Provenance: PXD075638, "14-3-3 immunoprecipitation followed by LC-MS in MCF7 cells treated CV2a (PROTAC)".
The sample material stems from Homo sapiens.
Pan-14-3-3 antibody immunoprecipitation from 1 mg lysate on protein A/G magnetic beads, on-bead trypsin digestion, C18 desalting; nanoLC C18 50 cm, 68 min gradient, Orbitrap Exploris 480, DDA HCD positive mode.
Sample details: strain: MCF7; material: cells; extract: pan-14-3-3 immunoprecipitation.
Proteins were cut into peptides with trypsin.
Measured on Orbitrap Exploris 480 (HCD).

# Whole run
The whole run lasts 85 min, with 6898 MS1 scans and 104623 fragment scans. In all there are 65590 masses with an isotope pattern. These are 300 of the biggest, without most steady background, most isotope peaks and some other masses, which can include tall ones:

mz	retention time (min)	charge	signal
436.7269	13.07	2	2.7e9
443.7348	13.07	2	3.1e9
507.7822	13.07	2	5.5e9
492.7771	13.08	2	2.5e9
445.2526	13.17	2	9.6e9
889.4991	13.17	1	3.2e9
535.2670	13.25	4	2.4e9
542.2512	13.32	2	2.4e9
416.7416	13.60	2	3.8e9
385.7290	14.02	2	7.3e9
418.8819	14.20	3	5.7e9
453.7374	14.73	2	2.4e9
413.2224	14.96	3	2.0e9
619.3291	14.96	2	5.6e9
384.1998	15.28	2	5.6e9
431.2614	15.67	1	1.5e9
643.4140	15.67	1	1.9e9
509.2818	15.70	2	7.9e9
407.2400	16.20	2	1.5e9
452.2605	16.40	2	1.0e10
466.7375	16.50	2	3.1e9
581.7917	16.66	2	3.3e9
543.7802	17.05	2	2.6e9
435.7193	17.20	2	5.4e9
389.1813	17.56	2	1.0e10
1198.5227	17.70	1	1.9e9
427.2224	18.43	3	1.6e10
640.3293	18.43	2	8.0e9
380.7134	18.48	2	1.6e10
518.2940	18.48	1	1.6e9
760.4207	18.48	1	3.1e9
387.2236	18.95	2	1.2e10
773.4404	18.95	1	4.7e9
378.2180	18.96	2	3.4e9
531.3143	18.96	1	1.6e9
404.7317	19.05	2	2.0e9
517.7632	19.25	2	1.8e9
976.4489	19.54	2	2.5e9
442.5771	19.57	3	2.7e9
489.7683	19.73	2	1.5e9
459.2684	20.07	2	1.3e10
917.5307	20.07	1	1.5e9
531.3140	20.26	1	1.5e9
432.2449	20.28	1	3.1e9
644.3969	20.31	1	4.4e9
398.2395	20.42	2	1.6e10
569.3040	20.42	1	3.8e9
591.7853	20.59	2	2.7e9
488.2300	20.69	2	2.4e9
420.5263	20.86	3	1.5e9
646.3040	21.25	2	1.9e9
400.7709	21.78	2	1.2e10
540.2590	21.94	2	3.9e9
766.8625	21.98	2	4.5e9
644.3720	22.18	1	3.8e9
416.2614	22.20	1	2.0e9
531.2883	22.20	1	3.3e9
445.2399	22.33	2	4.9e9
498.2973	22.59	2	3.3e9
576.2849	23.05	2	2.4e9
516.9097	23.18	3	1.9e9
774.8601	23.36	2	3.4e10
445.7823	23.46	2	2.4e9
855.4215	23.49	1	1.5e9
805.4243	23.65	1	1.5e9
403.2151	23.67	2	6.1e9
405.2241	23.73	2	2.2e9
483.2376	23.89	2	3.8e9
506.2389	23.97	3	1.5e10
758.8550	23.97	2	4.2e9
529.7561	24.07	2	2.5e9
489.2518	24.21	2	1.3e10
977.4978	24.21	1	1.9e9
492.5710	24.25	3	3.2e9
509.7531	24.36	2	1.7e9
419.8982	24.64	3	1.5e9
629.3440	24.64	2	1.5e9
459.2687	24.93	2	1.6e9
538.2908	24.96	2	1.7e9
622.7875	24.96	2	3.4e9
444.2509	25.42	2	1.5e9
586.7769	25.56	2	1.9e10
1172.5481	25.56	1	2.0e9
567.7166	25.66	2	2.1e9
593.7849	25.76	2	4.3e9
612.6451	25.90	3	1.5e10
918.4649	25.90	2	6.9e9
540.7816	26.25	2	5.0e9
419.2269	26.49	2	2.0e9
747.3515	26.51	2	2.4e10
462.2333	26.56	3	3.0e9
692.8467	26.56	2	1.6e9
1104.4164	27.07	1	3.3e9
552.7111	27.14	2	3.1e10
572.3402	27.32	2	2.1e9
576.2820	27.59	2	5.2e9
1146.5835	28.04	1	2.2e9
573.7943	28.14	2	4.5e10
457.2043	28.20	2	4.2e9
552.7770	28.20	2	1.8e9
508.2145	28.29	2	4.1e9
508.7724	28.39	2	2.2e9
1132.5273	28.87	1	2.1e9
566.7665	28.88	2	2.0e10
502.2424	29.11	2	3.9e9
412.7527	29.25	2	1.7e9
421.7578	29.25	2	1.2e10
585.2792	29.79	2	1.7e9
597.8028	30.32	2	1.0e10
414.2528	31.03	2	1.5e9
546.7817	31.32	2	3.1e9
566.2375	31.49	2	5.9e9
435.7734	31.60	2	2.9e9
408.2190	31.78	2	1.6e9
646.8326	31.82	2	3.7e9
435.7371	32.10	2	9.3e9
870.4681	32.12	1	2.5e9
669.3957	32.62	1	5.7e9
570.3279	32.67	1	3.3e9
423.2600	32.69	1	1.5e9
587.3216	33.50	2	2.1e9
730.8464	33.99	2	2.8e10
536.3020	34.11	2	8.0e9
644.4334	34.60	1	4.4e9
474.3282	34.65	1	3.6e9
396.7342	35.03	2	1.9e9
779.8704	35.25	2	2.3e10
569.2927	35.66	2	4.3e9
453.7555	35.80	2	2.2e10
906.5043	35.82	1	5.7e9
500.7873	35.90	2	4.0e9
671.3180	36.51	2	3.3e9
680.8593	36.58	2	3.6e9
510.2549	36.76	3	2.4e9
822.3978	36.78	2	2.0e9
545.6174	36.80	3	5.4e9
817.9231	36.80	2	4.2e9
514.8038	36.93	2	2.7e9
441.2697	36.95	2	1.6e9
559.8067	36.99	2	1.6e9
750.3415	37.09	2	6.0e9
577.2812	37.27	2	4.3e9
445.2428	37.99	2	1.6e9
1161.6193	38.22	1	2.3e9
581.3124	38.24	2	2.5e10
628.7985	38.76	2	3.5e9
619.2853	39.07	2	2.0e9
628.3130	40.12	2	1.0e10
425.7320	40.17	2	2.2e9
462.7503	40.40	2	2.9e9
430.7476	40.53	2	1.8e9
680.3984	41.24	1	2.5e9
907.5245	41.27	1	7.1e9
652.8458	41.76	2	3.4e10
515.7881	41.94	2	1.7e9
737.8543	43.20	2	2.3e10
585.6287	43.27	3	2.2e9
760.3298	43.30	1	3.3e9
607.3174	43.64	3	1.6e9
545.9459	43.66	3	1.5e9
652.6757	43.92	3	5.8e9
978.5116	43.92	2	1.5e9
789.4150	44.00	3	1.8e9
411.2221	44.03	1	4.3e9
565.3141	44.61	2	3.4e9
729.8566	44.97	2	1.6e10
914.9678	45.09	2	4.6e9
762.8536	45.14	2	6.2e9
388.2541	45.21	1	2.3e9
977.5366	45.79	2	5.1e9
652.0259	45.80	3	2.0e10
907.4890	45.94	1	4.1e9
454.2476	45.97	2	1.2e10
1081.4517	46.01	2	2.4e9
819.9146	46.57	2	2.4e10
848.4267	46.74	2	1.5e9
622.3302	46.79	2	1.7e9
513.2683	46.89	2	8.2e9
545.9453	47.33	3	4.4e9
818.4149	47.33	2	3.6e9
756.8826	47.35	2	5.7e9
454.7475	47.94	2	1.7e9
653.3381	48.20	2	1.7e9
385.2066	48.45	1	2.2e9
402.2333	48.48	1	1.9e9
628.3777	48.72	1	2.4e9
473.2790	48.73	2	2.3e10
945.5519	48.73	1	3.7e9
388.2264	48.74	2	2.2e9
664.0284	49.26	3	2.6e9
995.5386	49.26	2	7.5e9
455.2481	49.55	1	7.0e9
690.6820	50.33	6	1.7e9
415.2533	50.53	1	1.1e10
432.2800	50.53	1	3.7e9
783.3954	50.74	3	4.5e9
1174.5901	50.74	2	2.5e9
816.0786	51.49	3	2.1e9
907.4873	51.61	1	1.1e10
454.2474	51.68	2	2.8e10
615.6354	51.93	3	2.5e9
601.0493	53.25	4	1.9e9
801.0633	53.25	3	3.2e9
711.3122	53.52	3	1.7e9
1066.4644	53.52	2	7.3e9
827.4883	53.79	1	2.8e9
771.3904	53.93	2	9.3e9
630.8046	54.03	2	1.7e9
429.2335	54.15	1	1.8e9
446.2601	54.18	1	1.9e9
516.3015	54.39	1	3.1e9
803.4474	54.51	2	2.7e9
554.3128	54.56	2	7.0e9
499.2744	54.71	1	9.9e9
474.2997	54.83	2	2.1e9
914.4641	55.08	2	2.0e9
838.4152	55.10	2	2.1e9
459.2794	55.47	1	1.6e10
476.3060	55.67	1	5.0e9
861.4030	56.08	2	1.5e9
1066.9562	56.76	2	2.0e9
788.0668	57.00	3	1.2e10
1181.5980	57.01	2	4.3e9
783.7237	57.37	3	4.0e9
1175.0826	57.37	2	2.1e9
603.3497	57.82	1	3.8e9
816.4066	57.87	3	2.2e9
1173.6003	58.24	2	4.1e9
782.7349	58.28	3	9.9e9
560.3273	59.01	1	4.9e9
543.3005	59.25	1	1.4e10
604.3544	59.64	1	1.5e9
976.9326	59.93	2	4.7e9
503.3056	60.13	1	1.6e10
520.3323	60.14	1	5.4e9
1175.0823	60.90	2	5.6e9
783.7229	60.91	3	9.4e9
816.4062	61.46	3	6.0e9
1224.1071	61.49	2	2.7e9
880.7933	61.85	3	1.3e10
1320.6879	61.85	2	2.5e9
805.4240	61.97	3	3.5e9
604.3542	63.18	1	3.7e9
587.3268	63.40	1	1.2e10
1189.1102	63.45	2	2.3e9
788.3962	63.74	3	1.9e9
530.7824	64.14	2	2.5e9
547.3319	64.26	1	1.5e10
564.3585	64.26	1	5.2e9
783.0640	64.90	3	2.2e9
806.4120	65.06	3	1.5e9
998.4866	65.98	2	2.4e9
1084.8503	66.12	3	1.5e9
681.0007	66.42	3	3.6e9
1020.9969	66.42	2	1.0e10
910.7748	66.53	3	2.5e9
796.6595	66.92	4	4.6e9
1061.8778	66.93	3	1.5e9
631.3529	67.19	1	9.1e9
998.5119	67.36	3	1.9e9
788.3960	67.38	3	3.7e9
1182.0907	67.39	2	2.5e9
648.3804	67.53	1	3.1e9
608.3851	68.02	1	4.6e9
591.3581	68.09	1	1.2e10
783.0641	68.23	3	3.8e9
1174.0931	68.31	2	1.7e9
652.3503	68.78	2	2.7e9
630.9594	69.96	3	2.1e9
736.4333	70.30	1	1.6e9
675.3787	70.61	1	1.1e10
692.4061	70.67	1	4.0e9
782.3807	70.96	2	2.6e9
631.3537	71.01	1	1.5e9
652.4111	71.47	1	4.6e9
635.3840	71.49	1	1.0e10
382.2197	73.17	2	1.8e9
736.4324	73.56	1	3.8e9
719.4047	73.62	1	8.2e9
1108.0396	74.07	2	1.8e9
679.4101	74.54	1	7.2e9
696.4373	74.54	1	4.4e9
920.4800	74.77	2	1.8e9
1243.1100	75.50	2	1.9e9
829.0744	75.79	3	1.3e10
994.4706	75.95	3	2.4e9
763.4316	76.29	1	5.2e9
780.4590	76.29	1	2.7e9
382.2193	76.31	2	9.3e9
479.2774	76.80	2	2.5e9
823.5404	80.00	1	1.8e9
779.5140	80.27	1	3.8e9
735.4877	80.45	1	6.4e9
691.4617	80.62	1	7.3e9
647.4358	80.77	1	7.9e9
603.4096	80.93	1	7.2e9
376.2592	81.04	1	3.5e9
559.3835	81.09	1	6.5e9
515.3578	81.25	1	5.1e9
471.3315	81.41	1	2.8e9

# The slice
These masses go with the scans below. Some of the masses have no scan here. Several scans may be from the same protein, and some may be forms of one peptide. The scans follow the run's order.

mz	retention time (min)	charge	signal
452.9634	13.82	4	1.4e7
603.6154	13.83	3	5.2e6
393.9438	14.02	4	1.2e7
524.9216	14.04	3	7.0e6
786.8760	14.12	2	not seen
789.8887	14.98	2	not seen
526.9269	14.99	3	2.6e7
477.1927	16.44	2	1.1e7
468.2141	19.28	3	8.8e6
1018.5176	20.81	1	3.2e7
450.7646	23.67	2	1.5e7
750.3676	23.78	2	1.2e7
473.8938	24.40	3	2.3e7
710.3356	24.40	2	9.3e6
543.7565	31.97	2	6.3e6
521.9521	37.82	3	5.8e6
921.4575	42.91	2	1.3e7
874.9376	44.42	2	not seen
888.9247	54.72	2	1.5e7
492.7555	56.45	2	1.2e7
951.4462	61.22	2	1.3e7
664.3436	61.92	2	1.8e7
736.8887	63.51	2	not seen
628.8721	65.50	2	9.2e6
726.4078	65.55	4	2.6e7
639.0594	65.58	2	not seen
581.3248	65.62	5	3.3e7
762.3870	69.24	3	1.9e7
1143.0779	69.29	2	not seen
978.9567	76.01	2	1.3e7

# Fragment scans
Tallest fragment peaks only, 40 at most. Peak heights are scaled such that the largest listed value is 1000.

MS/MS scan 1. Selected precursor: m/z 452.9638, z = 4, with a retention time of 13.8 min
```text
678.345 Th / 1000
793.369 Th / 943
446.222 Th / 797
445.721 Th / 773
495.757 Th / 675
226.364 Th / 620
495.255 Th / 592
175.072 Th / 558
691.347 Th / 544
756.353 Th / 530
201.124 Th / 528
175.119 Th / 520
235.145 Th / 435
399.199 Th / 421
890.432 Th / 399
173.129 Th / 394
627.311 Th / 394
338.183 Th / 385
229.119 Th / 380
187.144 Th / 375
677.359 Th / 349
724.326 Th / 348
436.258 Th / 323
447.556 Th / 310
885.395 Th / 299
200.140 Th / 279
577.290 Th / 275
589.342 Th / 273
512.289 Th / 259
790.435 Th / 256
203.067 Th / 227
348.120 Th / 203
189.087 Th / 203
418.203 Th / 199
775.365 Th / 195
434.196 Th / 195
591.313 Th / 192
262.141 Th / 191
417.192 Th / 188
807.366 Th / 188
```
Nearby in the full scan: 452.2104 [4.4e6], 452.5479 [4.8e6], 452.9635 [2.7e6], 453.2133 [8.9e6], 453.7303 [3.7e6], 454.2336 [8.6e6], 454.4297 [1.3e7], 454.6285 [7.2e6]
What each peak is:
- 262.141: y(2) +DK
- 399.199: y(3) +H
- 512.289: y(4) +I
- 627.311: y(5) +D
- 756.353: y(6) +E
- 885.395: y(7) +E
- 201.124: b(2) +VT
- 495.255: y(4)-NH3
- 434.196: y(7)-H2O²⁺
- 173.129: a(2)
Sequence: VTGVHEEATEEDIHDK
Confidence: 0.90
Protein: RNA-binding protein 8A (RBM8A, Q9Y5S9)

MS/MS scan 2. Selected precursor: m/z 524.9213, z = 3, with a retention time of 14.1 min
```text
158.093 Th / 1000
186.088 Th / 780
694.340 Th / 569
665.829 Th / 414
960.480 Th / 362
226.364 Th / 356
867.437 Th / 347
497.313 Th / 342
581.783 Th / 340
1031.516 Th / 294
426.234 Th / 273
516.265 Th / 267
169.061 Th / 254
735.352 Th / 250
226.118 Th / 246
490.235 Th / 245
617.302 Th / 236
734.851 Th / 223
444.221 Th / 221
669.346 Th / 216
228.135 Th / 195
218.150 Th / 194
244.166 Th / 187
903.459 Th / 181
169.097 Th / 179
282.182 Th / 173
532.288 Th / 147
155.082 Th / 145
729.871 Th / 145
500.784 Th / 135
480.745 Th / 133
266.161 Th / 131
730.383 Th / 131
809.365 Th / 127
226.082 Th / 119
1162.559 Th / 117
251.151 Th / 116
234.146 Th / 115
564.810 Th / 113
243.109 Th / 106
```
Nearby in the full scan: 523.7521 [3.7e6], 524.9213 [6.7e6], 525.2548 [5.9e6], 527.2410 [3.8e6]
What each peak is:
- 218.150: y(2) +AK
- 532.288: y(4) +WQ
- 669.346: y(5) +H
- 903.459: y(7) +PH
- 960.480: y(8) +G
- 480.745: y(8)²⁺
- 1031.516: y(9) +A
- 516.265: y(9)²⁺
- 1162.559: y(10) +M
- 581.783: y(10)²⁺
- 617.302: y(11)²⁺ +A
- 665.829: y(12)²⁺ +P
- 444.221: y(12)³⁺
- 694.340: y(13)²⁺ +G
- 186.088: b(2) +NA
- 243.109: b(3) +G
- 169.061: b(2)-NH3
- 226.082: b(3)-NH3
- 158.093: a(2)
- 155.082: internal GP
- 169.097: internal PA
- 226.118: internal AGP
Sequence: NAGPAMAGPHHWQAK
Confidence: 0.99
Protein: Protein FAM83G (FAM83G, A6ND36)

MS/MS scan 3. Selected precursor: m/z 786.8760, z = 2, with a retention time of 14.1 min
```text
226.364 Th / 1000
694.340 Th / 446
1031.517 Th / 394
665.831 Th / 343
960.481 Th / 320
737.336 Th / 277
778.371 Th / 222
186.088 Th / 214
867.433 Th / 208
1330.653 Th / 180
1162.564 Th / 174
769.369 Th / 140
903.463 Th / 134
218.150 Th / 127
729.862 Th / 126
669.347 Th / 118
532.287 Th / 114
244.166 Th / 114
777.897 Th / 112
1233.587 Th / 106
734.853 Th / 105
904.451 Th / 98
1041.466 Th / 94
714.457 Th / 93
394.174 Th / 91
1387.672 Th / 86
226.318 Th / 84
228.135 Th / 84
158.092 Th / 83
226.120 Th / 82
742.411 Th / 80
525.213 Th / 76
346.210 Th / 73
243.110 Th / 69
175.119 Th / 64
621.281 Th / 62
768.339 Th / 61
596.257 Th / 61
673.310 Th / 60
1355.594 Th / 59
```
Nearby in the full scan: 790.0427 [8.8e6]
The same neutral mass as scan 2, at another charge and at about the same time. Shared peaks include scan 2's y(4), y(5), y(7), y(8), y(9), y(10), y(12)²⁺ and y(13)²⁺.
What each peak is:
- 218.150: y(2) +AK
- 346.210: y(3) +Q
- 532.287: y(4) +W
- 669.347: y(5) +H
- 903.463: y(7) +PH
- 960.481: y(8) +G
- 1031.517: y(9) +A
- 1162.564: y(10) +M
- 1233.587: y(11) +A
- 1330.653: y(12) +P
- 665.831: y(12)²⁺
- 1387.672: y(13) +G
- 694.340: y(13)²⁺
- 729.862: y(14)²⁺ +A
- 186.088: b(2) +NA
- 243.110: b(3) +G
- 1041.466: b(11)
- 1355.594: b(13) +WQ
- 394.174: b(5)-NH3
- 525.213: b(6)-NH3
- 596.257: b(7)-NH3
- 158.092: a(2)
- 778.371: prec-NH3²⁺
- 226.120: internal AGP
Sequence: NAGPAMAGPHHWQAK
Confidence: 0.99
Protein: Protein FAM83G (FAM83G, A6ND36)

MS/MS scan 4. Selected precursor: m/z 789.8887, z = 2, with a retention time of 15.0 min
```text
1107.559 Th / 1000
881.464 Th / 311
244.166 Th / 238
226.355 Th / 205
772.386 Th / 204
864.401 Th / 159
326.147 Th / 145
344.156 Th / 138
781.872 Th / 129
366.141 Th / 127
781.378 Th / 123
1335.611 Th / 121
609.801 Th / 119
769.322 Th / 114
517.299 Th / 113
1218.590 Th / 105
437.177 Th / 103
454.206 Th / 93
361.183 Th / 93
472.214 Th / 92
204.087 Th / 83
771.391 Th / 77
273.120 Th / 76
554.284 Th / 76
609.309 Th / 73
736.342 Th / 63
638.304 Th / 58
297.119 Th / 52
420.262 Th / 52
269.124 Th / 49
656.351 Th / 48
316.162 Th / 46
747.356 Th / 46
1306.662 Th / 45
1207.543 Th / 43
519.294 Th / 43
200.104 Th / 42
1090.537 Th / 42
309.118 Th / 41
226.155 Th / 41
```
What each peak is:
- 244.166: y(2) +PK
- 519.294: y(4) +FQ
- 656.351: y(5) +H
- 881.464: y(7) +PQ
- 1107.559: y(9) +PE
- 554.284: y(9)²⁺
- 1306.662: y(11) +AQ
- 273.120: b(4)
- 344.156: b(5) +A
- 472.214: b(6) +Q
- 1207.543: b(12)
- 1335.611: b(13) +Q
- 226.155: y(2)-H2O
- 1090.537: y(9)-NH3
- 1218.590: y(10)-NH3
- 609.309: y(10)-H2O²⁺
- 609.801: y(10)-NH3²⁺
- 326.147: b(5)-H2O
- 454.206: b(6)-H2O
- 316.162: a(5)
- 781.378: prec-NH3²⁺
- 200.104: internal AQ
- 638.304: internal PQHFQ
- 736.342: internal PEPQHF
Sequence: GAGSAQPEPQHFQPK
Confidence: 0.99
Protein: Kinesin-like protein KIF1C (KIF1C, O43896)

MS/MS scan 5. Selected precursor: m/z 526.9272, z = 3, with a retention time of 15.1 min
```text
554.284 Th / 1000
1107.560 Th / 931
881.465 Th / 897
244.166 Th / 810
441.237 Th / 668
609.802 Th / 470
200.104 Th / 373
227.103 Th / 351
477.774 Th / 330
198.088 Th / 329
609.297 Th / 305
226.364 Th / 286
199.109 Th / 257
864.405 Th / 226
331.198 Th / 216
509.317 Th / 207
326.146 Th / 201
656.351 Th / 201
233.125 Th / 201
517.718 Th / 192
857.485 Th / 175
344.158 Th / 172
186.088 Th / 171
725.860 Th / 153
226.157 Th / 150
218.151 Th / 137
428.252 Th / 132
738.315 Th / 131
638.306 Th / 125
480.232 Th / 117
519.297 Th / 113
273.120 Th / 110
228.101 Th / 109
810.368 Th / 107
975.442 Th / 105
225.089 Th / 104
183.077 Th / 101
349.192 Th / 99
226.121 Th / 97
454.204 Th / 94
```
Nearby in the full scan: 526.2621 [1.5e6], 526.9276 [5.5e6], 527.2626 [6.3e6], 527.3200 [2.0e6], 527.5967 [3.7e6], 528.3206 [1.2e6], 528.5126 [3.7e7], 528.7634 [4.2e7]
Same neutral mass as scan 4, in a different charge state and at about the same time. Shared peaks include scan 4's b(4), b(5), y(2), y(4), y(5), y(7), y(9) and y(9)²⁺.
What each peak is:
- 244.166: y(2) +PK
- 519.297: y(4) +FQ
- 656.351: y(5) +H
- 881.465: y(7) +PQ
- 441.237: y(7)²⁺
- 1107.560: y(9) +PE
- 554.284: y(9)²⁺
- 725.860: y(13)²⁺
- 186.088: b(3) +GAG
- 273.120: b(4) +S
- 344.158: b(5) +A
- 226.157: y(2)-H2O
- 609.802: y(10)-NH3²⁺
- 326.146: b(5)-H2O
- 454.204: b(6)-H2O
- 199.109: internal PE-CO
- 200.104: internal AQ
- 226.121: internal QP
- 227.103: internal PE
- 638.306: internal PQHFQ
Sequence: GAGSAQPEPQHFQPK
Confidence: 0.99
Protein: Kinesin-like protein KIF1C (KIF1C, O43896)

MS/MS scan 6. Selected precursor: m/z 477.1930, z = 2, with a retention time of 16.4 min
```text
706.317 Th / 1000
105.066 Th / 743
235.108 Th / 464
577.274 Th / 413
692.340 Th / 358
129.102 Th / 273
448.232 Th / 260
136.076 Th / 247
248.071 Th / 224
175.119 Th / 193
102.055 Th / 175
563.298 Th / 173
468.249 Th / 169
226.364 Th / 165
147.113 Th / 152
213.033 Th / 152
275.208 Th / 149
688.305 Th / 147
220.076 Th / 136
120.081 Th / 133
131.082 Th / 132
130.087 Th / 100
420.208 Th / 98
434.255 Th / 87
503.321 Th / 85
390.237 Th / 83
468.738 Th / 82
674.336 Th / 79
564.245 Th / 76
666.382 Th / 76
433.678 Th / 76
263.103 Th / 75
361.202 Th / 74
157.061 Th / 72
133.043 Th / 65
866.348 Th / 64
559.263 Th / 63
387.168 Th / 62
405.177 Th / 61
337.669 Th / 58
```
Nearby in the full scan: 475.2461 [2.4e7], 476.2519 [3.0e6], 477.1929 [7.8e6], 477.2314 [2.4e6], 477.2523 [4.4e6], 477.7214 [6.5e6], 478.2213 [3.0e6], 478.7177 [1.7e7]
What each peak is:
- 175.119: y(1) +R
- 361.202: y(2) +W
- 448.232: y(3) +S
- 577.274: y(4) +E
- 706.317: y(5) +E
- 866.348: y(6) +C(cam)
- 433.678: y(6)²⁺
- 248.071: b(2) +SC(cam)
- 559.263: y(4)-H2O
- 688.305: y(5)-H2O
- 220.076: a(2)
- 102.055: immonium E
- 133.043: immonium C(cam)
Sequence: SC(cam)EESWR
Confidence: 0.99
Protein: Kinesin-like protein KIF1C (KIF1C, O43896)

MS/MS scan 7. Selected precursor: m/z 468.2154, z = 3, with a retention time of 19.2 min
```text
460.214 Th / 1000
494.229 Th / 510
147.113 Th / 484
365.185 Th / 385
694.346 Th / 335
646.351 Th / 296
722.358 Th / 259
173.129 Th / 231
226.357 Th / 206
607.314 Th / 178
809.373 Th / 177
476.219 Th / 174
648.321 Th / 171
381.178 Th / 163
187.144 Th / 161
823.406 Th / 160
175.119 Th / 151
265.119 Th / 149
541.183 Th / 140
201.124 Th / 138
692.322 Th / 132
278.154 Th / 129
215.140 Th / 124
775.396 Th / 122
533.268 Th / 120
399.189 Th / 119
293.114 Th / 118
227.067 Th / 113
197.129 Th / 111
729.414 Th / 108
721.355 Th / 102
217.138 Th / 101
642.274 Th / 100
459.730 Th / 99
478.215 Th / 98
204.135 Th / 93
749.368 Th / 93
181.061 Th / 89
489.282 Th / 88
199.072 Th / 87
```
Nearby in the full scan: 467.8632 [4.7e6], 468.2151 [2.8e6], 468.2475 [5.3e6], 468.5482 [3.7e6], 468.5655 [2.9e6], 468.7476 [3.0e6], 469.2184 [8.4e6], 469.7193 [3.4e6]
What each peak is:
- 147.113: y(1) +K
- 478.215: y(4) +DSE
- 648.321: y(6) +GL
- 749.368: y(7) +T
- 541.183: b(4)
Sequence: C(cam)HDQLTGLDSEK
Confidence: 0.90
Protein: Kinesin-like protein KIF1C (KIF1C, O43896)

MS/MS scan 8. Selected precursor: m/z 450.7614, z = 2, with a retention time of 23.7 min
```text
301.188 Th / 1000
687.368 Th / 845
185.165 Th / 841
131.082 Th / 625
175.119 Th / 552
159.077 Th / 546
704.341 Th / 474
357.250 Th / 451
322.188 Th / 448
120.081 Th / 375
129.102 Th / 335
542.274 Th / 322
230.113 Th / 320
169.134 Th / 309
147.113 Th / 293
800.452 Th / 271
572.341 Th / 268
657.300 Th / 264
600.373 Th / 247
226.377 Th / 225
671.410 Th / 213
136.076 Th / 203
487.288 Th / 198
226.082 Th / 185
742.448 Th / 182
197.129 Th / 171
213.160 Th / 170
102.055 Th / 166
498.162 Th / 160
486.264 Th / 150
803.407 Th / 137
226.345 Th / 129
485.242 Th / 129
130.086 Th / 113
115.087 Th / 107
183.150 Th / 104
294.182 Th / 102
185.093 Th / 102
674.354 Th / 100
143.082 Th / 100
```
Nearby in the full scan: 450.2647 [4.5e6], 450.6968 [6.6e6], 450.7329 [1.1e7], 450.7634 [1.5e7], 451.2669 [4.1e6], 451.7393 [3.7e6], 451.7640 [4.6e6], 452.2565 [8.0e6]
What each peak is:
- 147.113: y(1) +K
- 301.188: y(3) +PG
- 487.288: y(5) +SV
- 600.373: y(6) +L
- 671.410: y(7) +A
- 742.448: y(8) +A
- 159.077: b(2) +SA
- 230.113: b(3) +A
- 129.102: y(1)-H2O
- 130.086: y(1)-NH3
- 131.082: a(2)
Sequence: SAAALSVPGK
Confidence: 0.99
Protein: HEAT repeat-containing protein 6 (HEATR6, Q6AI08)

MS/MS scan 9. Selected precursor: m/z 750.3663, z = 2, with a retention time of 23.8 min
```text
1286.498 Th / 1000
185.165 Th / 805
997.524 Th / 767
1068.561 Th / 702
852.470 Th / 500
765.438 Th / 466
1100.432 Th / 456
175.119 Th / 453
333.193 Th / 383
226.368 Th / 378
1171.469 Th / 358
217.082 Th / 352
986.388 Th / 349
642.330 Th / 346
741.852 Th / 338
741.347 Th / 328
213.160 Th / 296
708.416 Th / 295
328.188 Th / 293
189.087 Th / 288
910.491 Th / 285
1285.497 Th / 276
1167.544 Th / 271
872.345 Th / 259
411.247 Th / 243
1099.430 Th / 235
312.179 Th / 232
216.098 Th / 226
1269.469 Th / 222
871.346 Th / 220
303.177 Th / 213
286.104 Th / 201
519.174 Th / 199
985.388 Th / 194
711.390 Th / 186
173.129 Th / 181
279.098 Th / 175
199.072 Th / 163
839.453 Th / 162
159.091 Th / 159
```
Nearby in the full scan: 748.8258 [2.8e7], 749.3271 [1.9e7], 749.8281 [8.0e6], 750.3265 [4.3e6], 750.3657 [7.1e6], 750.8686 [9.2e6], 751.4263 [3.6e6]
What each peak is:
- 333.193: y(2) +WK
- 711.390: y(5) +HQL
- 839.453: y(6) +Q
- 910.491: y(7) +A
- 997.524: y(8) +S
- 1068.561: y(9) +A
- 642.330: y(11)²⁺ +SQ
- 217.082: b(2) +DT
- 1167.544: b(11)
- 199.072: b(2)-H2O
- 286.104: b(3)-H2O
- 189.087: a(2)
- 741.852: prec-NH3²⁺
- 159.091: immonium W
Sequence: DTSQASAQHQLWK
Confidence: 0.99
Protein: Protein FAM83G (FAM83G, A6ND36)

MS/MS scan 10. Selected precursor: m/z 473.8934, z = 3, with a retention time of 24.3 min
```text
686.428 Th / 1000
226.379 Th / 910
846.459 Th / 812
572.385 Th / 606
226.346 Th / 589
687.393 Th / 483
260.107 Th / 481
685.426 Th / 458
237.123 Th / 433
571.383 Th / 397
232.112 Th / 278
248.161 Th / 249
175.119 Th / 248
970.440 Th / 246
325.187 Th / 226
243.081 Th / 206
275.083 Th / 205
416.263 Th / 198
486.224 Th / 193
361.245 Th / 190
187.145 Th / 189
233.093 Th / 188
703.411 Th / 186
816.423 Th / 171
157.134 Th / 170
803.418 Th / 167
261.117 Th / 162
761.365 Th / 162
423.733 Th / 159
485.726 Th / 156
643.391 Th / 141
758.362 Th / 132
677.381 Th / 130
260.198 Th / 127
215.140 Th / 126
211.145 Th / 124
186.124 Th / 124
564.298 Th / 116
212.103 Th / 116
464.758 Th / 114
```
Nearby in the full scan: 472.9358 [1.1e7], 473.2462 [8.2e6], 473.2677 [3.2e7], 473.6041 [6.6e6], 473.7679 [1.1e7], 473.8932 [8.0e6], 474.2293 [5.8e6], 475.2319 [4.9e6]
What each peak is:
- 175.119: y(1) +R
- 758.362: y(7)
- 970.440: y(9) +PD
- 485.726: y(9)²⁺
- 237.123: a(2)
Sequence: TYGKPDGPGDAWR
Confidence: 0.90
Protein: Kinesin-like protein KIF1C (KIF1C, O43896)

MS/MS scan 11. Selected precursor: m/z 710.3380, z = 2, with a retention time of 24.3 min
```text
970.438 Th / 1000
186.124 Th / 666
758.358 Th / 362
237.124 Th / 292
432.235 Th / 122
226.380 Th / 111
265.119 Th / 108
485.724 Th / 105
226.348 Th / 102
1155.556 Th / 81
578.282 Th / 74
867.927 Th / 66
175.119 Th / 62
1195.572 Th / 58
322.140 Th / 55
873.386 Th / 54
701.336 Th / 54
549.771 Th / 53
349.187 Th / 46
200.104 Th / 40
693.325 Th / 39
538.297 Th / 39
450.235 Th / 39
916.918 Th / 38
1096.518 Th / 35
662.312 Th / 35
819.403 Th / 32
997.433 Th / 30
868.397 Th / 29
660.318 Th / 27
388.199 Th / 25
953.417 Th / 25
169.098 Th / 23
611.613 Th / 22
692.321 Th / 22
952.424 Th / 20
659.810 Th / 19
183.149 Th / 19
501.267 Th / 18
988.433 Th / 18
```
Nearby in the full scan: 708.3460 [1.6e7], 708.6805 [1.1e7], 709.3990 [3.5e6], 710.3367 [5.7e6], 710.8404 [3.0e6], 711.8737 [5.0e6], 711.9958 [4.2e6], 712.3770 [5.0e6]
Same neutral mass as scan 10, in a different charge state and at about the same time. The peaks in common include that scan's y(1), y(7), y(9) and y(9)²⁺.
What each peak is:
- 175.119: y(1) +R
- 432.235: y(3) +AW
- 701.336: y(6) +PGD
- 758.358: y(7) +G
- 873.386: y(8) +D
- 970.438: y(9) +P
- 485.724: y(9)²⁺
- 549.771: y(10)²⁺ +K
- 1155.556: y(11) +G
- 578.282: y(11)²⁺
- 659.810: y(12)²⁺ +Y
- 265.119: b(2) +TY
- 322.140: b(3) +G
- 450.235: b(4) +K
- 662.312: b(6) +PD
- 988.433: b(10)
- 952.424: y(9)-H2O
- 953.417: y(9)-NH3
- 237.124: a(2)
- 186.124: internal GK
- 349.187: internal YGK
Sequence: TYGKPDGPGDAWR
Confidence: 0.99
Protein: Kinesin-like protein KIF1C (KIF1C, O43896)

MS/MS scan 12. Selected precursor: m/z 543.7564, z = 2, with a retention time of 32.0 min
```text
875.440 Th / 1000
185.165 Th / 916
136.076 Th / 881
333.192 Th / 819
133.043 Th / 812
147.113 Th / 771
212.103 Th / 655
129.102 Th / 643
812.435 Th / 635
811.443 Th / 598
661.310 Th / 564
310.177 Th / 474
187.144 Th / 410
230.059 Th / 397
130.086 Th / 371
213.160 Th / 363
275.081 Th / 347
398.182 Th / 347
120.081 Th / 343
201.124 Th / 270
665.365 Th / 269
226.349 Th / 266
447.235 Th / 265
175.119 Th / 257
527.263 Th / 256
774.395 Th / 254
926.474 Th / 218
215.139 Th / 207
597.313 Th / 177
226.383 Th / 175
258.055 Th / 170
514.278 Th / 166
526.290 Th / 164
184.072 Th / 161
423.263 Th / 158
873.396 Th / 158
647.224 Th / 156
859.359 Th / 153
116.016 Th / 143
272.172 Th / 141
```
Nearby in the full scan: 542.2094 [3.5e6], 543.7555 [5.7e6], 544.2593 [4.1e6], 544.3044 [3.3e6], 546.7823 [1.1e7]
What each peak is:
- 147.113: y(1) +K
- 310.177: y(2) +Y
- 423.263: y(3) +L
- 665.365: y(5) +NQ
- 812.435: y(6) +F
- 926.474: y(7) +N
- 275.081: b(2) +C(cam)N
- 129.102: y(1)-H2O
- 130.086: y(1)-NH3
- 258.055: b(2)-NH3
- 647.224: b(5)-NH3
- 133.043: a(1)
- 120.081: immonium F
- 136.076: immonium Y
Sequence: C(cam)NFNQLYK
Confidence: 0.99
Protein: UDP-N-acetylglucosamine--peptide N-acetylglucosaminyltransferase 110 kDa subunit (OGT, O15294)

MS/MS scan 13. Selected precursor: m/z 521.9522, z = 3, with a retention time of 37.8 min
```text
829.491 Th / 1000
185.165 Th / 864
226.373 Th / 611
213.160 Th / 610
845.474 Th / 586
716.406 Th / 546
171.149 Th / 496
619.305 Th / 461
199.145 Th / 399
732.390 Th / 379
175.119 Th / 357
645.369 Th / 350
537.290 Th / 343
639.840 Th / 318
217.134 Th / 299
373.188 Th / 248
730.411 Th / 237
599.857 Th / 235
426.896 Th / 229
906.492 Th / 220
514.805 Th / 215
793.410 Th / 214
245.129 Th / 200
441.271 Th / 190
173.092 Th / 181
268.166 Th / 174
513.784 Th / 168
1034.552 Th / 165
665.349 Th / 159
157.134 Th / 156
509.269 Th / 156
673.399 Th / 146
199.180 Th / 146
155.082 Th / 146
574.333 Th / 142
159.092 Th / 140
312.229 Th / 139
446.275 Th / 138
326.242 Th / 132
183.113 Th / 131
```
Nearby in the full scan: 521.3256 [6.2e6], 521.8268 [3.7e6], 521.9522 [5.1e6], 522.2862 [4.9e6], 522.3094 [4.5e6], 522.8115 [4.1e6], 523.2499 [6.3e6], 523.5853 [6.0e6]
What each peak is:
- 175.119: y(1) +R
- 537.290: y(4) +PHQ
- 665.349: y(5) +Q
- 793.410: y(6) +Q
- 906.492: y(7) +L
- 1034.552: y(8) +Q
- 639.840: y(10)²⁺ +PF
- 426.896: y(10)³⁺
- 173.092: b(2) +AT
- 509.269: y(8)-NH3²⁺
- 155.082: b(2)-H2O
- 268.166: b(3)-H2O
- 373.188: internal PFQ
Sequence: ATIPFQLQQPHQR
Confidence: 0.99
Protein: Protein FAM117A (FAM117A, Q9C073)

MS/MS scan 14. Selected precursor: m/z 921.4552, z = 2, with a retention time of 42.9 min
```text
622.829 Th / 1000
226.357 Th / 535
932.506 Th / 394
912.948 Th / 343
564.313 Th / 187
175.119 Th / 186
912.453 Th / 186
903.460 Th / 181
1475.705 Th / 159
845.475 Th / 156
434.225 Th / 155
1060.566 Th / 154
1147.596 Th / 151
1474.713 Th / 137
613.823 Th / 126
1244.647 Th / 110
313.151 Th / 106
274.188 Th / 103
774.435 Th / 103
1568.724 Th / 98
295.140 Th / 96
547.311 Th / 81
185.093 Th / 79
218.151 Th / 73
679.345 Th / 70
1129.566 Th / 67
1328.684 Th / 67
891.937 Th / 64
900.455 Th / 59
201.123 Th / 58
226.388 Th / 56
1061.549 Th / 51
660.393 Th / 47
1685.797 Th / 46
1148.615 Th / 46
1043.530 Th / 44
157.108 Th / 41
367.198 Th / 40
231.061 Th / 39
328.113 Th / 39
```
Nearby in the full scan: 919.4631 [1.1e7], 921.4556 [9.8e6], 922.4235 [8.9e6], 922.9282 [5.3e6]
What each peak is:
- 175.119: y(1) +R
- 274.188: y(2) +V
- 1685.797: y(15)
- 1568.724: b(14)
- 157.108: y(1)-H2O
- 912.453: prec-H2O²⁺
- 912.948: prec-NH3²⁺
Sequence: RPSVASSVSEEYFEVR
Confidence: 0.90
Protein: Protein FAM83G (FAM83G, A6ND36)

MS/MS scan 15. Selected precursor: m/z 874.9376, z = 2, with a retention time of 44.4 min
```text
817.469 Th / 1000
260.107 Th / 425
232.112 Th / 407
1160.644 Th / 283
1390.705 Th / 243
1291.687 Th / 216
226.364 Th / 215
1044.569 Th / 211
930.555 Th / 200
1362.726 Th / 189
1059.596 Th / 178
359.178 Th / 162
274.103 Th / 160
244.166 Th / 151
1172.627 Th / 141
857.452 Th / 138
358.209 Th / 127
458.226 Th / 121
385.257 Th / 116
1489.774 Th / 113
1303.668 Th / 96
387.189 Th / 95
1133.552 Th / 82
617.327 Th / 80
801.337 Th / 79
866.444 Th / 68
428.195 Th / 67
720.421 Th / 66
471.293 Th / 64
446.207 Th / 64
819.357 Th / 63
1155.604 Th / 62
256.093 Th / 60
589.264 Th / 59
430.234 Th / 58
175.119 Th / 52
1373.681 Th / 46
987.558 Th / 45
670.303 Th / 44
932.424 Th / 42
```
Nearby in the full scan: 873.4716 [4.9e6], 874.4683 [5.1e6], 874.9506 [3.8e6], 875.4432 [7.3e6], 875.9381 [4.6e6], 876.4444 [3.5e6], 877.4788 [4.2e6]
What each peak is:
- 244.166: y(2) +PK
- 358.209: y(3) +N
- 471.293: y(4) +I
- 987.558: y(9)
- 1044.569: y(10) +G
- 1172.627: y(11) +Q
- 1303.668: y(12) +M
- 1390.705: y(13) +S
- 1489.774: y(14) +V
- 260.107: b(2) +C(cam)V
- 359.178: b(3) +V
- 446.207: b(4) +S
- 1155.604: y(11)-NH3
- 428.195: b(4)-H2O
- 232.112: a(2)
Sequence: C(cam)VVSMQGNTTSIINPK
Confidence: 0.99
Protein: Kinesin-like protein KIF1C (KIF1C, O43896)

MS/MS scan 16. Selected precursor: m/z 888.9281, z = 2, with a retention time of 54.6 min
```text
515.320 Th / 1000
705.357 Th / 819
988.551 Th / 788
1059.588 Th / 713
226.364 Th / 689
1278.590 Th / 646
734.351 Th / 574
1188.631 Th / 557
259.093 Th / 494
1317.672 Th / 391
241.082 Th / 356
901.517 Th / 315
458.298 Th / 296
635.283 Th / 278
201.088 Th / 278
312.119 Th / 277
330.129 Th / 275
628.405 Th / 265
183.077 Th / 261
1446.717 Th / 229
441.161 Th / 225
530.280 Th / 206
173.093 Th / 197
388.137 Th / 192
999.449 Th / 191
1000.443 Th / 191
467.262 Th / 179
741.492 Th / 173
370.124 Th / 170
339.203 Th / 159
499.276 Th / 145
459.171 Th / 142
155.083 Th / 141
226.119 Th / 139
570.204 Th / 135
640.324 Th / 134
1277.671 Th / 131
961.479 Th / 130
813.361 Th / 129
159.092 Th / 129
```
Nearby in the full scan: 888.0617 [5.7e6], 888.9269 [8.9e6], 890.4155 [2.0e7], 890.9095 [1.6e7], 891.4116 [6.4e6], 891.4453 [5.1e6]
What each peak is: no assignments
Sequence: not identified
A peptide near this m/z would explain some peaks: EAEEEEASC(cam)LLGPTLK, 2+, precursor 888.43. Ions: b(2) 201.088, b(3) 330.129, y(4) 458.298, b(4) 459.171, y(5) 515.320, y(6) 628.405, y(7) 741.492, y(8) 901.517, y(9) 988.551, y(10) 1059.588, y(11) 1188.631, y(12) 1317.672, y(13) 1446.717

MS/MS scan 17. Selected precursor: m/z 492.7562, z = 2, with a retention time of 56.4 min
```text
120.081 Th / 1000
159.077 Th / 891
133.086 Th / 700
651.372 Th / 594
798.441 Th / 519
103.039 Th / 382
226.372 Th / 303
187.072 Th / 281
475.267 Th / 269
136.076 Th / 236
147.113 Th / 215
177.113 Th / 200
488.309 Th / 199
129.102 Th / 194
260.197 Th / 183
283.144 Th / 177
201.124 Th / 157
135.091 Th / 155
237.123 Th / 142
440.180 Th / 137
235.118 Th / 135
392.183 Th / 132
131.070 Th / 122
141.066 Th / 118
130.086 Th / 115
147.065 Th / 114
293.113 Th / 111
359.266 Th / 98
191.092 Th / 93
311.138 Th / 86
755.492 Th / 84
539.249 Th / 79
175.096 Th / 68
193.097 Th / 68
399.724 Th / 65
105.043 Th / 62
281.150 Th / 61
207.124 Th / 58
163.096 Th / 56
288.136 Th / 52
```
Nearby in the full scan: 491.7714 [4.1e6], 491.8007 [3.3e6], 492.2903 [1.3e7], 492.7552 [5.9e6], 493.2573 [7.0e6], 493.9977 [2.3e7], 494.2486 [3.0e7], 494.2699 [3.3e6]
What each peak is:
- 147.113: y(1) +K
- 260.197: y(2) +L
- 359.266: y(3) +V
- 488.309: y(4) +E
- 651.372: y(5) +Y
- 798.441: y(6) +F
- 399.724: y(6)²⁺
- 187.072: b(2) +DA
- 129.102: y(1)-H2O
- 130.086: y(1)-NH3
- 159.077: a(2)
- 283.144: internal FY-CO
- 293.113: internal YE
- 311.138: internal FY
- 392.183: internal YEV
- 440.180: internal FYE
- 539.249: internal FYEV
- 120.081: immonium F
- 136.076: immonium Y
Sequence: DAFYEVLK
Confidence: 0.99
Protein: Protein FAM83G (FAM83G, A6ND36)

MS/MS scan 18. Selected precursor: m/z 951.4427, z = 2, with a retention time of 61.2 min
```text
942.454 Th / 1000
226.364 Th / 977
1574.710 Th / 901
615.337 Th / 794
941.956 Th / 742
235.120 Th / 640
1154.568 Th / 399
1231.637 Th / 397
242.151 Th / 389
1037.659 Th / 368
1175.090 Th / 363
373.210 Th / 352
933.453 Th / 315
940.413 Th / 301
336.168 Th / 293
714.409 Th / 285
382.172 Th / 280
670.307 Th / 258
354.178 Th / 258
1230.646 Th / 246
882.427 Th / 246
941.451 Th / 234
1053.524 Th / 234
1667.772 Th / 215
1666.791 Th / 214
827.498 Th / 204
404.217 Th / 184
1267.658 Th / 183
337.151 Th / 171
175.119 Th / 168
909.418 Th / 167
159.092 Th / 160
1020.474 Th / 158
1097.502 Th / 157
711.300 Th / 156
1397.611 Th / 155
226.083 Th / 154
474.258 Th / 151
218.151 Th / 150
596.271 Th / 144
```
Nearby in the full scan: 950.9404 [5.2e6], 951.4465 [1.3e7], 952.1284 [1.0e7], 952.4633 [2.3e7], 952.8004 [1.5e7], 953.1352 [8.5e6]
What each peak is:
- 373.210: y(3) +PEK
- 474.258: y(4) +T
- 1397.611: y(11)
- 1666.791: y(14) +GIV
- 882.427: y(15)²⁺ +P
- 235.120: b(2) +HP
- 941.956: prec-H2O²⁺
- 942.454: prec-H2O²⁺+i
Sequence: HPGIVNLEC(cam)MFETPEK via the M+1 peak
Confidence: 0.50
Also possible: HPGIVN(deam)LEC(cam)MFETPEK (prob. 0.15)
Either deamidation, or the instrument picked a heavier isotope.
Protein: Serine/threonine-protein kinase D2 (PRKD2, Q9BZL6), if the peptide is right

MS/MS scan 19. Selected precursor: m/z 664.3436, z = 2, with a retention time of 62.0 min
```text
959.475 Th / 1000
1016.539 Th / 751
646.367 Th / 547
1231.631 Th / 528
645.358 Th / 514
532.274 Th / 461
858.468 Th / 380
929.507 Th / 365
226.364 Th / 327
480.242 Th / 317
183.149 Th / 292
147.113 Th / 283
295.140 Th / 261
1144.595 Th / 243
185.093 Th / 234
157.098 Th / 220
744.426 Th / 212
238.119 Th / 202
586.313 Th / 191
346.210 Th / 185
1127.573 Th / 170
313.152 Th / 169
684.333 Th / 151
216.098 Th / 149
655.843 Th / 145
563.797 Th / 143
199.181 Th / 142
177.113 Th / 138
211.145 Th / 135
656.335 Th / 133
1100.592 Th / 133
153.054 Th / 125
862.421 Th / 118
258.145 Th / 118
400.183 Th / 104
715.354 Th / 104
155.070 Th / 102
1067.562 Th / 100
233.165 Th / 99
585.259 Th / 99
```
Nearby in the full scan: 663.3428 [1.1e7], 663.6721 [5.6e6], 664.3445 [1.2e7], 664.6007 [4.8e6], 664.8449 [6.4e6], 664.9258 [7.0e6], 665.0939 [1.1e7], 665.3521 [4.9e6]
What each peak is:
- 586.313: y(4)
- 715.354: y(5) +E
- 862.421: y(6) +F
- 959.475: y(7) +P
- 480.242: y(7)²⁺
- 238.119: b(3)-H2O
Sequence: ASPLPFEPWQR
Confidence: 0.90
Protein: Protein FAM117A (FAM117A, Q9C073)

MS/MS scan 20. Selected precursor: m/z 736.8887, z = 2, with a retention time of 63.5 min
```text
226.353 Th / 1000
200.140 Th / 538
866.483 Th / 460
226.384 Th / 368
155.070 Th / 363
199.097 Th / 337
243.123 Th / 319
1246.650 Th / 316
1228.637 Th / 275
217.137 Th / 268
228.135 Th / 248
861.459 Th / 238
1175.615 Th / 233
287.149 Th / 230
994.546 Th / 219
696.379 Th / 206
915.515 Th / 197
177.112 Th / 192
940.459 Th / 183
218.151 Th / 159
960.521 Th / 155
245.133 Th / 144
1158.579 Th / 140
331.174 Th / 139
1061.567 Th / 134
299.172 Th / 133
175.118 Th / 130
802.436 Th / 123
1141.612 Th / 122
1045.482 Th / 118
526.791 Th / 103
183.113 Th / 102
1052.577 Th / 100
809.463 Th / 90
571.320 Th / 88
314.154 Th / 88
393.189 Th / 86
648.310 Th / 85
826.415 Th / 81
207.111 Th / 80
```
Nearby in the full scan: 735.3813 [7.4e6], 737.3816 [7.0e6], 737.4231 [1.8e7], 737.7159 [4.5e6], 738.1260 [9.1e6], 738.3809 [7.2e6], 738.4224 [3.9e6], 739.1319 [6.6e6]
What each peak is:
- 175.118: y(1) +R
- 696.379: y(6)
- 809.463: y(7) +L
- 866.483: y(8) +G
- 994.546: y(9) +Q
- 1141.612: y(10) +F
- 1228.637: y(11) +S
- 245.133: b(2) +ML
- 314.154: b(3)-H2O
- 217.137: a(2)
- 299.172: internal QGL
Sequence: MLSFQGLAELAHR
Confidence: 0.99
Protein: UDP-N-acetylglucosamine--peptide N-acetylglucosaminyltransferase 110 kDa subunit (OGT, O15294)
Looks chimeric with: KAMEVEIEDLHLQIDDIAK, 3+, precursor 737.38. Ions: b(2) 200.140, y(2) 218.151, y(7) 802.436, y(8) 915.515, b(9) 1045.482, y(9) 1052.577, b(10) 1158.579

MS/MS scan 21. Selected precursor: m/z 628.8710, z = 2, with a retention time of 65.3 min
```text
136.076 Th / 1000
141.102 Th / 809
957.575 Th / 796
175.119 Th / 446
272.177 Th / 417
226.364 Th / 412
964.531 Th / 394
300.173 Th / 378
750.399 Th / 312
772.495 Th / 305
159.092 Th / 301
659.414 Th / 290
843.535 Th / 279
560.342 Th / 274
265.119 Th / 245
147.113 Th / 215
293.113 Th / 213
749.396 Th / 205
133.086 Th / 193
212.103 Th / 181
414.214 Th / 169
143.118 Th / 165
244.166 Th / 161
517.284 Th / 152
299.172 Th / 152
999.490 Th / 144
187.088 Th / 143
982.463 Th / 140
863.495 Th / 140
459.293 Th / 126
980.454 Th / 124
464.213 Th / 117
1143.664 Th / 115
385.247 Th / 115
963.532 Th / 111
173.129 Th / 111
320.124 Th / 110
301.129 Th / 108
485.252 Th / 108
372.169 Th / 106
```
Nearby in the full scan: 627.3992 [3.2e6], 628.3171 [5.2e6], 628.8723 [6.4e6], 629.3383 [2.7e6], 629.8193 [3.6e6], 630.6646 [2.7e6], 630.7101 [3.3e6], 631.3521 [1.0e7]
What each peak is:
- 147.113: y(1) +K
- 459.293: y(4) +ALQ
- 560.342: y(5) +T
- 659.414: y(6) +V
- 772.495: y(7) +L
- 843.535: y(8) +A
- 957.575: y(9) +N
- 1143.664: y(10) +W
- 300.173: b(2) +IW
- 414.214: b(3) +N
- 485.252: b(4) +A
- 272.177: a(2)
- 299.172: internal NAL
- 372.169: internal WNA
- 385.247: internal ALVT
- 159.092: immonium W
Sequence: IWNALVTALQK
Confidence: 0.99
Protein: HEAT repeat-containing protein 6 (HEATR6, Q6AI08)

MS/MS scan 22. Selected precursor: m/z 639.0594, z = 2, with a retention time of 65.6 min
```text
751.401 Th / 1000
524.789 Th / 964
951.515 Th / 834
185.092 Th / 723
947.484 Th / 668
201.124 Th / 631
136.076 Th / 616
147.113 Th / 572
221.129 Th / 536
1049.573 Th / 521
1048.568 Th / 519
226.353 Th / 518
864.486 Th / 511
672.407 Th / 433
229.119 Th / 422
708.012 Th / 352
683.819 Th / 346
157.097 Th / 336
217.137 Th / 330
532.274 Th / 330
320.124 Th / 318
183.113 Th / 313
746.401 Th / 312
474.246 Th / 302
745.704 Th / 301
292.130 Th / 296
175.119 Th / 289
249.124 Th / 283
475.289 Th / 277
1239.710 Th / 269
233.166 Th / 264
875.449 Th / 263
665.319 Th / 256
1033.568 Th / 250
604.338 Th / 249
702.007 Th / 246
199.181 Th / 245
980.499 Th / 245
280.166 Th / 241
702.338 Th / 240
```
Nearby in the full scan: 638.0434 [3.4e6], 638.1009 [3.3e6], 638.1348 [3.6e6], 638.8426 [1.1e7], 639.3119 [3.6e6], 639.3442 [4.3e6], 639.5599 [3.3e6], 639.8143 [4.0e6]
What each peak is: no assignments
Sequence: no peptide assigned
A peptide near this m/z would explain some peaks: LDPSIFESLQK, 2+, precursor 638.84. Ions: y(1) 147.113, b(2) 229.119, y(4) 475.289, y(6) 751.401, y(7) 864.486, y(8) 951.515, y(9) 1048.568

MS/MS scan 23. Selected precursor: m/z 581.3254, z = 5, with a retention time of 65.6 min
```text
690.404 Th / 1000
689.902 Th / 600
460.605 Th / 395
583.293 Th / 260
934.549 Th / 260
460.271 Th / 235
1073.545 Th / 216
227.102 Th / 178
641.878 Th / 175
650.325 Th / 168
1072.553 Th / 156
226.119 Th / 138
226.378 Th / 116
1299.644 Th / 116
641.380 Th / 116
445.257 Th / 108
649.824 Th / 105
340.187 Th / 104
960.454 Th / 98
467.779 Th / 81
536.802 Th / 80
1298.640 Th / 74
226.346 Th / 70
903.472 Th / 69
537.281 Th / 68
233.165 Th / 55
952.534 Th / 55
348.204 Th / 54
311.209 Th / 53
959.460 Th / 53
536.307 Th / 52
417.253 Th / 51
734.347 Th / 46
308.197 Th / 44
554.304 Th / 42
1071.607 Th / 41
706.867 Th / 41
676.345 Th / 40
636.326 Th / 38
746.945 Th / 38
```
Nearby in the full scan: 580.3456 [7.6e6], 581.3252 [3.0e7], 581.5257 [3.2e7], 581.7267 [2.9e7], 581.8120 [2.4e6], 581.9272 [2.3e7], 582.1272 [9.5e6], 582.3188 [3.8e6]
What each peak is:
- 554.304: y(4)
- 934.549: y(8)
- 467.779: y(8)²⁺
- 1071.607: y(9) +H
- 536.307: y(9)²⁺
- 641.380: y(11)²⁺ +PI
- 689.902: y(12)²⁺ +P
- 460.271: y(12)³⁺
- 226.119: b(3) +GPA
- 676.345: b(7)
- 959.460: b(10) +PGE
- 1072.553: b(11) +L
- 1298.640: b(13) +PE
- 649.824: b(13)²⁺
- 537.281: y(4)-NH3
- 308.197: internal LPP
- 340.187: internal ELP
- 348.204: internal PIH
- 445.257: internal PPIH
- 460.605: y(12)³⁺+i
- 641.878: y(11)²⁺+i
- 690.404: y(12)²⁺+i
- 1299.644: b(13)+i
Sequence: GPALAEHPGELPELLPPIHPGLLHLER
Confidence: 0.90
Protein: Protein FAM83G (FAM83G, A6ND36)

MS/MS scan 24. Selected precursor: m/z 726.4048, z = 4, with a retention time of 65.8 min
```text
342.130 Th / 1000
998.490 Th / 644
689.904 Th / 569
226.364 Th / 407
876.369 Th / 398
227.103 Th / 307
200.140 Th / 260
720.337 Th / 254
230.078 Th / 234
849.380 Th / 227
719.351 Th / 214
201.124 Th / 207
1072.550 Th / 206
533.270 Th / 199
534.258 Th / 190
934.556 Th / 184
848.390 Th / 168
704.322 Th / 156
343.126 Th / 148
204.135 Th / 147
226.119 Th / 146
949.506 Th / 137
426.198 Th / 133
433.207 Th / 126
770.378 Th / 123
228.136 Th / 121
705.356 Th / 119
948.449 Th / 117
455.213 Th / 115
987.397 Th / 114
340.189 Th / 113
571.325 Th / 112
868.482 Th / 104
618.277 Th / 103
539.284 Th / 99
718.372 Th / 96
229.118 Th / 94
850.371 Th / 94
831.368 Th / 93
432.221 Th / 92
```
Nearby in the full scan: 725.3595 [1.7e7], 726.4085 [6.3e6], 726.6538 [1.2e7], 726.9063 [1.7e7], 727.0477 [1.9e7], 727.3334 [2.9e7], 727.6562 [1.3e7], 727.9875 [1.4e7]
Same neutral mass as scan 23, in a different charge state and at about the same time. Shared peaks include that scan's b(3), b(11), y(8) and y(12)²⁺.
What each peak is:
- 934.556: y(8)
- 689.904: y(12)²⁺
- 226.119: b(3) +GPA
- 539.284: b(6) +LAE
- 1072.550: b(11)
Sequence: GPALAEHPGELPELLPPIHPGLLHLER
Confidence: 0.60
Protein: Protein FAM83G (FAM83G, A6ND36), if the peptide is right

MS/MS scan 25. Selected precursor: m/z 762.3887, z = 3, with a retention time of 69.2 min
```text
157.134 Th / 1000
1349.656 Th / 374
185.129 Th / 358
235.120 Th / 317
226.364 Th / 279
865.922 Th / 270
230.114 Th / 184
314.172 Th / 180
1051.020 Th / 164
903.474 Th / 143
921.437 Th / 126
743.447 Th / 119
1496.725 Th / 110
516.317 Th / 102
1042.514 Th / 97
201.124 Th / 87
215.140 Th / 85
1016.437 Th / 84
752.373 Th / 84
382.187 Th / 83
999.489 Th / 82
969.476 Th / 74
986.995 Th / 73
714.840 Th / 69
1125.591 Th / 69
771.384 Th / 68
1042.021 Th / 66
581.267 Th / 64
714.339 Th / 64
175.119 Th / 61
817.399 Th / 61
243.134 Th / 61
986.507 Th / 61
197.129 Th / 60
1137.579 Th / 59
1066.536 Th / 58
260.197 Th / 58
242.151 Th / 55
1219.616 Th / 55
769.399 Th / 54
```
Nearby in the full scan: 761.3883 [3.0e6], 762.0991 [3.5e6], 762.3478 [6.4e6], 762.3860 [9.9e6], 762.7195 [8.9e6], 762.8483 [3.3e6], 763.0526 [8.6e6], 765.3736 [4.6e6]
What each peak is:
- 260.197: y(2) +LK
- 516.317: y(5) +ANA
- 743.447: y(7) +NL
- 903.474: y(8) +C(cam)
- 1066.536: y(9) +Y
- 1137.579: y(10) +A
- 1349.656: y(12) +PD
- 1496.725: y(13) +F
- 817.399: y(14)²⁺ +H
- 865.922: y(15)²⁺ +P
- 986.507: y(17)²⁺ +LQ
- 1051.020: y(18)²⁺ +E
- 185.129: b(2) +AI
- 314.172: b(3) +E
- 1219.616: b(11)
- 921.437: y(16)-NH3²⁺
- 1042.021: y(18)-H2O²⁺
- 1042.514: y(18)-NH3²⁺
- 157.134: a(2)
- 215.140: internal IE-CO
- 235.120: internal PH
- 242.151: internal LQ
- 243.134: internal IE
- 382.187: internal PHF
Sequence: AIELQPHFPDAYC(cam)NLANALK
Confidence: 0.99
Protein: UDP-N-acetylglucosamine--peptide N-acetylglucosaminyltransferase 110 kDa subunit (OGT, O15294)

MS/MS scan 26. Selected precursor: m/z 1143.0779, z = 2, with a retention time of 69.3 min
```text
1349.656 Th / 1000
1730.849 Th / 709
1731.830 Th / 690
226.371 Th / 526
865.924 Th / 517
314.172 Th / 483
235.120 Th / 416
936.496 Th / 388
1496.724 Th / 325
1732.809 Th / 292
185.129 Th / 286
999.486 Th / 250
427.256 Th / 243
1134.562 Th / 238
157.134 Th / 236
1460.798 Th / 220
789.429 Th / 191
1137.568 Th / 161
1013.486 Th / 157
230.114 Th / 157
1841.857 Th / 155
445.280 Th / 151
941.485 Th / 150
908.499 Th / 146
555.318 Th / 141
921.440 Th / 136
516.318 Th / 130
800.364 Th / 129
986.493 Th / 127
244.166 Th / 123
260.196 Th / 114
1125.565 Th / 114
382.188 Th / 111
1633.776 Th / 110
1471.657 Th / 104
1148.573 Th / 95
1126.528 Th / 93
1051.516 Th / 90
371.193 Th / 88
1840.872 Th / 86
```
The same neutral mass as scan 25, in a different charge state and at about the same time. Recurring here: that scan's b(3), y(2), y(5), y(10), y(12), y(13), y(15)²⁺ and y(17)²⁺.
What each peak is:
- 260.196: y(2) +LK
- 445.280: y(4) +NA
- 516.318: y(5) +A
- 1137.568: y(10)
- 1349.656: y(12) +PD
- 1496.724: y(13) +F
- 1633.776: y(14) +H
- 1730.849: y(15) +P
- 865.924: y(15)²⁺
- 986.493: y(17)²⁺ +LQ
- 185.129: b(2) +AI
- 314.172: b(3) +E
- 427.256: b(4) +L
- 555.318: b(5) +Q
- 789.429: b(7) +PH
- 936.496: b(8) +F
- 1148.573: b(10) +PD
- 1840.872: b(16)
- 1013.486: b(18)²⁺ +NA
- 1841.857: y(16)-NH3
- 921.440: y(16)-NH3²⁺
- 157.134: a(2)
- 908.499: a(8)
- 1134.562: prec-NH3²⁺
- 235.120: internal PH
- 371.193: internal ELQ
- 382.188: internal PHF
Sequence: AIELQPHFPDAYC(cam)NLANALK
Confidence: 0.99
Protein: UDP-N-acetylglucosamine--peptide N-acetylglucosaminyltransferase 110 kDa subunit (OGT, O15294)

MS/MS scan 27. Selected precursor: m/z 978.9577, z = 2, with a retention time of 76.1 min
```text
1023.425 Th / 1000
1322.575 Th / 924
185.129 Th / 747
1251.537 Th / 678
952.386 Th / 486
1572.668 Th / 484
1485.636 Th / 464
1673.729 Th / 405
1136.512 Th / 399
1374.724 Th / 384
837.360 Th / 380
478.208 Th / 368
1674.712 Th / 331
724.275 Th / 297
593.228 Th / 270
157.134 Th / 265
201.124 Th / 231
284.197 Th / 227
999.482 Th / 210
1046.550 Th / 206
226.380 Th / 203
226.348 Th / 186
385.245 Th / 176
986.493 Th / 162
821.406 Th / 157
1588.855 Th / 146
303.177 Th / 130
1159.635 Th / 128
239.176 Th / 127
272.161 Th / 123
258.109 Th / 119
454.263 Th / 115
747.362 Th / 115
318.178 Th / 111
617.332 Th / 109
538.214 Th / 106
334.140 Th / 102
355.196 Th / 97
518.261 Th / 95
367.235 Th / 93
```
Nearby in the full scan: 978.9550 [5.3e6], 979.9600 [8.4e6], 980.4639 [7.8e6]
What each peak is:
- 318.178: y(3) +GNK
- 478.208: y(4) +C(cam)
- 724.275: y(6) +MD
- 837.360: y(7) +L
- 952.386: y(8) +D
- 1023.425: y(9) +A
- 1136.512: y(10) +I
- 1251.537: y(11) +D
- 1322.575: y(12) +A
- 1485.636: y(13) +Y
- 1572.668: y(14) +S
- 1673.729: y(15) +T
- 185.129: b(2) +LA
- 284.197: b(3) +V
- 385.245: b(4) +T
- 821.406: b(8)
- 367.235: b(4)-H2O
- 454.263: b(5)-H2O
- 617.332: b(6)-H2O
- 157.134: a(2)
- 201.124: internal VT
- 272.161: internal AVT
Sequence: LAVTSYADIADLMDC(cam)GNK
Confidence: 0.99
Protein: Kinesin-like protein KIF1C (KIF1C, O43896)

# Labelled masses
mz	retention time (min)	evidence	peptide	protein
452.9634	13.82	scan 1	VTGVHEEATEEDIHDK	RBM8A
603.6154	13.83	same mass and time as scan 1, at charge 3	VTGVHEEATEEDIHDK	RBM8A
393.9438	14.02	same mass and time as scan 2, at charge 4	NAGPAMAGPHHWQAK	FAM83G
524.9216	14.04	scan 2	NAGPAMAGPHHWQAK	FAM83G
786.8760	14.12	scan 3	NAGPAMAGPHHWQAK	FAM83G
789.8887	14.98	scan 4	GAGSAQPEPQHFQPK	KIF1C
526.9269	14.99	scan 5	GAGSAQPEPQHFQPK	KIF1C
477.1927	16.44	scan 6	SC(cam)EESWR	KIF1C
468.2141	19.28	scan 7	C(cam)HDQLTGLDSEK	KIF1C
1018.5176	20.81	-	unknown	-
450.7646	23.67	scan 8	SAAALSVPGK	HEATR6
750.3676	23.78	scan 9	DTSQASAQHQLWK	FAM83G
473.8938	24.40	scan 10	TYGKPDGPGDAWR	KIF1C
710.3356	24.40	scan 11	TYGKPDGPGDAWR	KIF1C
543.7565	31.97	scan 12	C(cam)NFNQLYK	OGT
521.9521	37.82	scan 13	ATIPFQLQQPHQR	FAM117A
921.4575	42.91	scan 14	RPSVASSVSEEYFEVR	FAM83G
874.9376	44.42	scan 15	C(cam)VVSMQGNTTSIINPK	KIF1C
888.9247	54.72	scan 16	unknown	-
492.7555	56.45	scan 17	DAFYEVLK	FAM83G
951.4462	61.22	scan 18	HPGIVNLEC(cam)MFETPEK via the M+1 peak (uncertain)	PRKD2, if the peptide is right
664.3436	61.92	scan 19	ASPLPFEPWQR	FAM117A
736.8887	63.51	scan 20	MLSFQGLAELAHR	OGT
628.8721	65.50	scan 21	IWNALVTALQK	HEATR6
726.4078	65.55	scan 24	GPALAEHPGELPELLPPIHPGLLHLER (uncertain)	FAM83G, if the peptide is right
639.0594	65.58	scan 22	unknown	-
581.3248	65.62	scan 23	GPALAEHPGELPELLPPIHPGLLHLER	FAM83G
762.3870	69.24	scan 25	AIELQPHFPDAYC(cam)NLANALK	OGT
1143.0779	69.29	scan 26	AIELQPHFPDAYC(cam)NLANALK	OGT
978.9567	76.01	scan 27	LAVTSYADIADLMDC(cam)GNK	KIF1C

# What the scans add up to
- Scans 2, 3, 9, 14, 17 and 23: 5 peptides of Protein FAM83G (FAM83G, A6ND36). These scans cover residues 44-51, 378-404, 451-463, 608-623 and 733-747 of its 823 residues. Scan 24 may belong here too.
- Scans 4, 5, 6, 7, 10, 11, 15 and 27: 6 peptides of Kinesin-like protein KIF1C (KIF1C, O43896). These scans cover residues 26-41, 184-201, 229-240, 684-690, 785-797 and 1042-1056 of its 1103 residues.
- Scans 8 and 21: 2 peptides of HEAT repeat-containing protein 6 (HEATR6, Q6AI08). These scans cover residues 1020-1029 and 1042-1052 of its 1181 residues.
- Scans 12, 20, 25 and 26: 3 peptides of UDP-N-acetylglucosamine--peptide N-acetylglucosaminyltransferase 110 kDa subunit (OGT, O15294). These scans cover residues 18-30, 285-304 and 845-852 of its 1046 residues.
- Scans 13 and 19: 2 peptides of Protein FAM117A (FAM117A, Q9C073). These scans cover residues 46-58 and 427-437 of its 453 residues.